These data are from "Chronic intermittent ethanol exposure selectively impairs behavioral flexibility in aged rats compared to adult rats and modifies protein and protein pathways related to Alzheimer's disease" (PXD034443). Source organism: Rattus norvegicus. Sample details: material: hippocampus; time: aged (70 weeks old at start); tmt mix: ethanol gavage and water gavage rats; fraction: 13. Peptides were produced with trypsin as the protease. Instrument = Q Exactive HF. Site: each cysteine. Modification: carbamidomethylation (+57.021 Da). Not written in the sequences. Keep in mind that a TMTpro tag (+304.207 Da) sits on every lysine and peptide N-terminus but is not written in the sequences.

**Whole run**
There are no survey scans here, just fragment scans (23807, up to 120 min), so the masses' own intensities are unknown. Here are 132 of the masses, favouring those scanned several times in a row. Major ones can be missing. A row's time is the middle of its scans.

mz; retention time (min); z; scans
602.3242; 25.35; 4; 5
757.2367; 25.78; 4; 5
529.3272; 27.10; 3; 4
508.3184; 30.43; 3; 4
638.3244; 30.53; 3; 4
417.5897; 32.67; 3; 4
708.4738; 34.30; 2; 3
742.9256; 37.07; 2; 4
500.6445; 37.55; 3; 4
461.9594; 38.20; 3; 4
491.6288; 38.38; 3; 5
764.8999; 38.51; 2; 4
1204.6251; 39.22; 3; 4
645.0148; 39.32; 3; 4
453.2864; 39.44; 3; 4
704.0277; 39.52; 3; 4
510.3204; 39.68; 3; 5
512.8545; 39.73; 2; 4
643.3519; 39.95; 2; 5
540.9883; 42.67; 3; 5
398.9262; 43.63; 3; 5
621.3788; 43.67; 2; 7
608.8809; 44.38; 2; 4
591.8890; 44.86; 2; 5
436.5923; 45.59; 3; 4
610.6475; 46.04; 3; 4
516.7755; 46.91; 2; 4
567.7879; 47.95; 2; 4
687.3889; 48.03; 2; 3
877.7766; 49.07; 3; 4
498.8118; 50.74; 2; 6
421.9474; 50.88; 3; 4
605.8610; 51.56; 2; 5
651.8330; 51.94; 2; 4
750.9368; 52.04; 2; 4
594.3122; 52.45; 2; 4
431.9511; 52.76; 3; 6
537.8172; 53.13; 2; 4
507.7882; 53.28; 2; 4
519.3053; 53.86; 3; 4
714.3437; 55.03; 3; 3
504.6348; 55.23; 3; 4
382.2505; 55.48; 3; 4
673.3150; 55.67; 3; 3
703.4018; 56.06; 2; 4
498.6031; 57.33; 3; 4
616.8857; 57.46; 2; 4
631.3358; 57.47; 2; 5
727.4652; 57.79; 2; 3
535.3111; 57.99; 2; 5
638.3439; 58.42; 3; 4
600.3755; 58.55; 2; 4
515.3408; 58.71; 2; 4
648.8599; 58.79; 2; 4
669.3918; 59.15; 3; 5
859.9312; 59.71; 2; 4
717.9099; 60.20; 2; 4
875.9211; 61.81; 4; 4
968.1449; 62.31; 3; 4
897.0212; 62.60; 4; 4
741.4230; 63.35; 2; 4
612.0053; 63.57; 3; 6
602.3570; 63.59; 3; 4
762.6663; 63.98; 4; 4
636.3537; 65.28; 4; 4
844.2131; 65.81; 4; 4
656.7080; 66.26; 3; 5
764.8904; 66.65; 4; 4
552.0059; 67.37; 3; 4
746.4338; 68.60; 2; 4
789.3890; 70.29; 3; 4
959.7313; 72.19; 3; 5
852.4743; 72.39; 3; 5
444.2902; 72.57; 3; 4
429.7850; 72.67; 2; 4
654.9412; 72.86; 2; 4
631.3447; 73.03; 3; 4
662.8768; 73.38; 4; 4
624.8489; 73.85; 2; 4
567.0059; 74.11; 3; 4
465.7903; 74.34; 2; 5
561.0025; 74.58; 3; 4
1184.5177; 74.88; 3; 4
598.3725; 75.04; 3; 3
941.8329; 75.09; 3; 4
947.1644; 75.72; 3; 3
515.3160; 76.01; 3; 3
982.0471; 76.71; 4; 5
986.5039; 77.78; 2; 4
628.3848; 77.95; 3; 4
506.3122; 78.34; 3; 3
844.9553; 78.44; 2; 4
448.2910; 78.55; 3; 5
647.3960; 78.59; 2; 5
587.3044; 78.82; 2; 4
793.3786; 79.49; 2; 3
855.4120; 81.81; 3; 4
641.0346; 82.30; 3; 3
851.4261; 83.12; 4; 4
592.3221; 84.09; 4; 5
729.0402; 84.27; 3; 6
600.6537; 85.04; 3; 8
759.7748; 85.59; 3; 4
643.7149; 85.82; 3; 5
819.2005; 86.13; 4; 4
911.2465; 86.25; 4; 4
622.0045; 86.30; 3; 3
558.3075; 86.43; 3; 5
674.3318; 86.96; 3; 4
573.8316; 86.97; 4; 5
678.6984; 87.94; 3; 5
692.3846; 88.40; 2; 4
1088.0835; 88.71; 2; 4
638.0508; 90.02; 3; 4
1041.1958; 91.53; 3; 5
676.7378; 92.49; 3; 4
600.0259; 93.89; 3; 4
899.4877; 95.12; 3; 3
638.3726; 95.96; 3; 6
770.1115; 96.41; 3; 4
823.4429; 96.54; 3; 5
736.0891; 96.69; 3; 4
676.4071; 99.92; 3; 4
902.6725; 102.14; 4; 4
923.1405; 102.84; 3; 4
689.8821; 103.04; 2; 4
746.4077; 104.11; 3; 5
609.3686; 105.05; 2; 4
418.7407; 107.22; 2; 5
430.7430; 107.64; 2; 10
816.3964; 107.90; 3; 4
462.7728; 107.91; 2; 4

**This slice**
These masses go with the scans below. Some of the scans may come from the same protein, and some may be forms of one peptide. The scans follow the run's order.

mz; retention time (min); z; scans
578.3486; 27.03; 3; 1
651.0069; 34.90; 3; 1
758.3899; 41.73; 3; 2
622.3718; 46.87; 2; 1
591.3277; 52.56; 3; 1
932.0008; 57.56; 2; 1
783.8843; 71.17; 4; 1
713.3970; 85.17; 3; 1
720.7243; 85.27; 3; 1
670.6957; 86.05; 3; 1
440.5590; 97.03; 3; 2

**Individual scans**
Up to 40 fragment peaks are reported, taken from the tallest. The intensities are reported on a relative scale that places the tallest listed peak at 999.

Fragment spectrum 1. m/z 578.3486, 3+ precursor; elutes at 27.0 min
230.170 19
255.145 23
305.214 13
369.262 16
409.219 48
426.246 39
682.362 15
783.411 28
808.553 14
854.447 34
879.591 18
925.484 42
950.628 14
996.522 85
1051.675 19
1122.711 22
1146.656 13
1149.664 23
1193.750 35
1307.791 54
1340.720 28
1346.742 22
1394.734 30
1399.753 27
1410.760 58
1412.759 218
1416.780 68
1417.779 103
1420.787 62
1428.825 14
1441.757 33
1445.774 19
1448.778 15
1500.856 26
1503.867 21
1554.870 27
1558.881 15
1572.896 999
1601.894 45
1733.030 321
Annotated peaks:
- 426.246: y4+
- 682.362: y7+ +AAN
- 783.411: y8+ +T
- 854.447: y9+ +A
- 925.484: y10+ +A
- 996.522: y11+ +A
- 369.262: b1++ +K
- 808.553: b2+ +A
- 879.591: b3+ +A
- 950.628: b4+ +A
- 1051.675: b5+ +T
- 1122.711: b6+ +A
- 1193.750: b7+ +A
- 1307.791: b8+ +N
- 255.145: y2-NH3+
- 409.219: y4-NH3+
- 1733.030: p+
- 305.214: cleaved tag
Best match: KAAATAANPGPR (high, 99%)
Protein: Centrosomal protein 170B (Cep170b, D4A1G8)

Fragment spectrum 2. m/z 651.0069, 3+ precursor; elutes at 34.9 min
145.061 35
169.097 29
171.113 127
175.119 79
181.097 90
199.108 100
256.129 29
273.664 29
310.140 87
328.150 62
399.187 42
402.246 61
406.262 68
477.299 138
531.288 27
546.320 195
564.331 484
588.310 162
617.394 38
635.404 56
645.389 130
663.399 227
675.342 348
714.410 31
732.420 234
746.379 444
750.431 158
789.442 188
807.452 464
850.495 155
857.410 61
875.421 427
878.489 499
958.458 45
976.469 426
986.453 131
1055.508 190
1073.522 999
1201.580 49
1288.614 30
Annotated peaks:
- 175.119: y1+ +R
- 402.246: y3+ +QV
- 531.288: y4+ +E
- 588.310: y5+ +G
- 675.342: y6+ +S
- 746.379: y7+ +A
- 875.421: y8+ +E
- 976.469: y9+ +T
- 1073.522: y10+ +P
- 1201.580: y12+ +GA
- 1288.614: y13+ +S
- 406.262: b1+ +T
- 477.299: b2+ +A
- 564.331: b3+ +S
- 663.399: b4+ +V
- 750.431: b5+ +S
- 807.452: b6+ +G
- 878.489: b7+ +A
- 857.410: y8-H2O+
- 958.458: y9-H2O+
- 1055.508: y10-H2O+
- 546.320: b3-H2O+
- 645.389: b4-H2O+
- 732.420: b5-H2O+
- 789.442: b6-H2O+
- 635.404: a4+
- 850.495: a7+
- 145.061: int(SG)
- 169.097: int(AP)
- 171.113: int(PT-CO)
- 181.097: int(PT-H2O)
- 199.108: int(PT)
- 310.140: int(PTE-H2O)
- 328.150: int(PTE)
- 399.187: int(APTE)
Best match: TASVSGAPTEASGEQVR (high, 99%)
Protein: Centrosomal protein 170B (Cep170b, D4A1G8)

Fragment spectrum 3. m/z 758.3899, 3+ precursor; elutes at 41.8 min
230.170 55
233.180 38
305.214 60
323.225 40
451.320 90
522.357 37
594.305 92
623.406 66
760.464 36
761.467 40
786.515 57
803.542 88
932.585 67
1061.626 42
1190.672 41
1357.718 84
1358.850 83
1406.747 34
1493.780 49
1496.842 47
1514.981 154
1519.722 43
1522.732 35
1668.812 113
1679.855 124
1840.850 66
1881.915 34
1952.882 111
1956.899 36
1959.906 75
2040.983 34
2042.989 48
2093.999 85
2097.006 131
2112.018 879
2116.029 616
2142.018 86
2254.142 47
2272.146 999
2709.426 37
Annotated peaks:
- 451.320: y1+ +K
- 803.542: y4+ +PVR
- 932.585: y5+ +E
- 1061.626: y6+ +E
- 1190.672: y7+ +E
- 1406.747: y9+ +SE
- 1493.780: y10+ +S
- 1679.855: y11+ +W
- 1881.915: y13+ +SD
- 594.305: b3+ +SSD
- 786.515: y4-NH3+
- 305.214: cleaved tag
Best match: SSDWSSEEEEPVRK (fairly high, 90%)
Protein: Atlastin-1 (Atl1, Q6PST4)

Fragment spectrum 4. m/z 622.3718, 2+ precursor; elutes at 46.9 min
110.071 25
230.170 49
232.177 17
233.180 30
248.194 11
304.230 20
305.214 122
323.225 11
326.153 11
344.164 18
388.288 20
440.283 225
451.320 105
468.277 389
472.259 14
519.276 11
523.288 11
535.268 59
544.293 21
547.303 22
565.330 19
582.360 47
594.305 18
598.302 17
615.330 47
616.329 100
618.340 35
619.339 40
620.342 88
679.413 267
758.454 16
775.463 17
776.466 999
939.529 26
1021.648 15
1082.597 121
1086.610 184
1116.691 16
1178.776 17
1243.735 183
Annotated peaks: no assignments
Best match: none found

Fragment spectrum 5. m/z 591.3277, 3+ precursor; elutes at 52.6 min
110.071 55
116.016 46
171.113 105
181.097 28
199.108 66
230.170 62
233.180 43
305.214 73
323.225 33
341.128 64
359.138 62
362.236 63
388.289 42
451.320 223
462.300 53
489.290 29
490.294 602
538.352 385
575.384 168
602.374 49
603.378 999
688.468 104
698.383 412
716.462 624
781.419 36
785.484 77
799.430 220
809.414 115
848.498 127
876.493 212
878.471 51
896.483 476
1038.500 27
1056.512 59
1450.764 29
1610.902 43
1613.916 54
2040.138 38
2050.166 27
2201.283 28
Annotated peaks:
- 451.320: y1+ +K
- 538.352: y2+ +S
- 698.383: y3+ +C
- 799.430: y4+ +T
- 896.483: y5+ +P
- 1056.512: y6+ +C
- 362.236: b1+ +G
- 490.294: b2+ +Q
- 603.378: b3+ +L
- 716.462: b4+ +L
- 876.493: b5+ +C
- 781.419: y4-H2O+
- 878.471: y5-H2O+
- 1038.500: y6-H2O+
- 462.300: a2+
- 575.384: a3+
- 688.468: a4+
- 848.498: a5+
- 171.113: int(PT-CO)
- 181.097: int(PT-H2O)
- 199.108: int(PT)
- 341.128: int(CPT-H2O)
- 359.138: int(CPT)
- 305.214: cleaved tag
Best match: GQLLCPTCSK (high, 99%)
Protein: LIM and cysteine-rich domains protein 1 (Lmcd1, Q6AYF2)

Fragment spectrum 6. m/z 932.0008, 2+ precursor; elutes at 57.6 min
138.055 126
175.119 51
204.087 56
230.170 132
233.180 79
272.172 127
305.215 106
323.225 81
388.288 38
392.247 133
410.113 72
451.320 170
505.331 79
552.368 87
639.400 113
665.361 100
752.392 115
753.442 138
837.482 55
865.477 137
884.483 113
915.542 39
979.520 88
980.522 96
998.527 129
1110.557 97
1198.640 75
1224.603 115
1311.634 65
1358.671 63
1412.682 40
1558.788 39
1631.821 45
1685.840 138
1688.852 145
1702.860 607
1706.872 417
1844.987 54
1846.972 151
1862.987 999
Annotated peaks:
- 451.320: y1+ +K
- 552.368: y2+ +T
- 639.400: y3+ +S
- 753.442: y4+ +N
- 884.483: y5+ +M
- 998.527: y6+ +N
- 1198.640: y8+ +SL
- 1358.671: y9+ +C
- 392.247: b1+ +S
- 505.331: b2+ +L
- 665.361: b3+ +C
- 752.392: b4+ +S
- 865.477: b5+ +L
- 979.520: b6+ +N
- 1110.557: b7+ +M
- 1224.603: b8+ +N
- 1311.634: b9+ +S
- 1412.682: b10+ +T
- 980.522: y6-H2O+
- 837.482: a5+
- 1862.987: p+
- 305.215: cleaved tag
Best match: SLCSLNMNSTK (high, 99%)
Protein: C-Maf-inducing protein (Cmip, A0A0G2JYB9)

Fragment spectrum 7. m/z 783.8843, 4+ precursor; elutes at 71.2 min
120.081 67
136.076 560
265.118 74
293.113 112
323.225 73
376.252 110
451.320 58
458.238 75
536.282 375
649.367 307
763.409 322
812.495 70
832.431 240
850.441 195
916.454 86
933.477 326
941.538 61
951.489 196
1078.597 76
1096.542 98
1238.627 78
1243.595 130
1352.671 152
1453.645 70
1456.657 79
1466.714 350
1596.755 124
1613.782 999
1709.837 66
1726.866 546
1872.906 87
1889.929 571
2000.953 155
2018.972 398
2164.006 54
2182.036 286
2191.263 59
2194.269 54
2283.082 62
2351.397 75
Annotated peaks: no assignments
Best match: none found

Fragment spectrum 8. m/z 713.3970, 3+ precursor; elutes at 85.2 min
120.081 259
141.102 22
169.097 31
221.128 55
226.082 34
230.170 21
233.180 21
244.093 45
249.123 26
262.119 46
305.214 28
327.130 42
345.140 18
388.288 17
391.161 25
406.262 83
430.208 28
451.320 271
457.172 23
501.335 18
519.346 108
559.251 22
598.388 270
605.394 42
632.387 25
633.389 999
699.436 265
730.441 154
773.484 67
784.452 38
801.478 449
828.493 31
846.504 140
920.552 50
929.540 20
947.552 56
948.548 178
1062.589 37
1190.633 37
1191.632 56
Annotated peaks:
- 451.320: y1+ +K
- 598.388: y2+ +F
- 699.436: y3+ +T
- 846.504: y4+ +F
- 947.552: y5+ +T
- 1190.633: y7+ +NE
- 406.262: b1+ +T
- 519.346: b2+ +L
- 633.389: b3+ +N
- 730.441: b4+ +P
- 801.478: b5+ +A
- 948.548: b6+ +F
- 1062.589: b7+ +N
- 1191.632: b8+ +E
- 828.493: y4-H2O+
- 929.540: y5-H2O+
- 501.335: b2-H2O+
- 784.452: b5-NH3+
- 605.394: a3+
- 773.484: a5+
- 920.552: a6+
- 141.102: int(PA-CO)
- 169.097: int(PA)
- 221.128: int(TF-CO)
- 226.082: int(NE-H2O)
- 244.093: int(NE)
- 249.123: int(TF)
- 262.119: int(FN)
- 327.130: int(NET-H2O)
- 345.140: int(NET)
- 391.161: int(FNE)
- 430.208: int(NPAF)
- 559.251: int(PAFNE)
- 120.081: Imm-F
- 305.214: cleaved tag
Best match: TLNPAFNETFTFK (high, 99%)
Protein: Synaptotagmin-2 (Syt2, P29101)

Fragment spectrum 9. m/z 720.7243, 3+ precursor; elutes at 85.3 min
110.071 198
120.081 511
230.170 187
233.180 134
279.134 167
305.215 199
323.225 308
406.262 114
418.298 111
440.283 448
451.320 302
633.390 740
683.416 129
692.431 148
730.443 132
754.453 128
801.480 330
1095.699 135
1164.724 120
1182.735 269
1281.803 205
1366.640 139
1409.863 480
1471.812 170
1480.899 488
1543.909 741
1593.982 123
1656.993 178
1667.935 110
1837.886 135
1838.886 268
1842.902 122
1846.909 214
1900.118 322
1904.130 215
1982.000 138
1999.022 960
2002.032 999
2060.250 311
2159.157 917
Annotated peaks:
- 451.320: y1+ +K
- 406.262: b1+ +T
- 633.390: b3+ +LN
- 730.443: b4+ +P
- 801.480: b5+ +A
- 120.081: Imm-F
- 305.215: cleaved tag
Best match: TLNPAFNETFTFK with a sodium ion in place of a proton (+21.982 Da); the site is not settled (low, 40%)
Protein: Synaptotagmin-2 (Syt2, P29101), if the peptide is right

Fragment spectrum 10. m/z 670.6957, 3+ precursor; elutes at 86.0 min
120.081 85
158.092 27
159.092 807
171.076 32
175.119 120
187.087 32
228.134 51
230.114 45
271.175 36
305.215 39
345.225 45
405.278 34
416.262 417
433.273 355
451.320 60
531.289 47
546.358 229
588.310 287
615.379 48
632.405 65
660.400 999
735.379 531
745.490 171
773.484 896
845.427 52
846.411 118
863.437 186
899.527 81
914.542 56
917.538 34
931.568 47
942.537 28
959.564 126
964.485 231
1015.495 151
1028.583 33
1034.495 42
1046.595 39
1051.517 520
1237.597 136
Annotated peaks:
- 175.119: y1+ +R
- 345.225: y3+ +GL
- 416.262: y4+ +A
- 531.289: y5+ +D
- 588.310: y6+ +G
- 735.379: y7+ +F
- 863.437: y8+ +Q
- 964.485: y9+ +T
- 1051.517: y10+ +S
- 1237.597: y11+ +W
- 433.273: b1+ +Q
- 546.358: b2+ +L
- 660.400: b3+ +N
- 773.484: b4+ +L
- 959.564: b5+ +W
- 1046.595: b6+ +S
- 158.092: y1-NH3+
- 271.175: y2-NH3+
- 845.427: y8-H2O+
- 846.411: y8-NH3+
- 1034.495: y10-NH3+
- 942.537: b5-NH3+
- 1028.583: b6-H2O+
- 405.278: a1+
- 632.405: a3+
- 745.490: a4+
- 931.568: a5+
- 228.134: int(LN)
- 230.114: int(TQ)
- 120.081: Imm-F
- 159.092: Imm-W
- 305.215: cleaved tag
Best match: QLNLWSTQFGDAGLR (high, 99%)
Protein: C-Maf-inducing protein (Cmip, A0A0G2JYB9)

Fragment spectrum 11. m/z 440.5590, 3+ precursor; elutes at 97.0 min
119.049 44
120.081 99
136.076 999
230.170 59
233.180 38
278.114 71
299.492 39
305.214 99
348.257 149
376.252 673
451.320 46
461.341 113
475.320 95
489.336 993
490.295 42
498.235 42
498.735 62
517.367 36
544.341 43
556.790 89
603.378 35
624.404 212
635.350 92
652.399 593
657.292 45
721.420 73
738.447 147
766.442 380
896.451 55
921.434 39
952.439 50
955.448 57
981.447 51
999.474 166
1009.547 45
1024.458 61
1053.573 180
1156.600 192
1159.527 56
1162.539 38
Annotated peaks: no assignments
Best match: unknown

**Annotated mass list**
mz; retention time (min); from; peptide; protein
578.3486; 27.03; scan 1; KAAATAANPGPR; Cep170b
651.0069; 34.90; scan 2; TASVSGAPTEASGEQVR; Cep170b
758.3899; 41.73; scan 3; SSDWSSEEEEPVRK; Atl1
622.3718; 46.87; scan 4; no label; -
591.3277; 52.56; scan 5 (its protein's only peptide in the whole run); GQLLCPTCSK; Lmcd1 (rests on one peptide)
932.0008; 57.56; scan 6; SLCSLNMNSTK; Cmip
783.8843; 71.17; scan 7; no label; -
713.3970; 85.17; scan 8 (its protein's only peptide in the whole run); TLNPAFNETFTFK; Syt2 (rests on one peptide)
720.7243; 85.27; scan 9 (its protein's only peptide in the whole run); TLNPAFNETFTFK with a sodium ion in place of a proton (+21.982 Da) (unlocalised) (only a guess); Syt2, if the peptide is right (rests on one peptide)
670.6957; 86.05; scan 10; QLNLWSTQFGDAGLR; Cmip
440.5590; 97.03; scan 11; no label; -

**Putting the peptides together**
- Scans 1 and 2: 2 peptides of Centrosomal protein 170B (Cep170b, D4A1G8). These scans cover residues 369-385 and 1207-1218 of its 1575 residues.
- Scans 6 and 10: 2 peptides of C-Maf-inducing protein (Cmip, A0A0G2JYB9). These scans cover residues 690-704 and 736-746 of its 773 residues.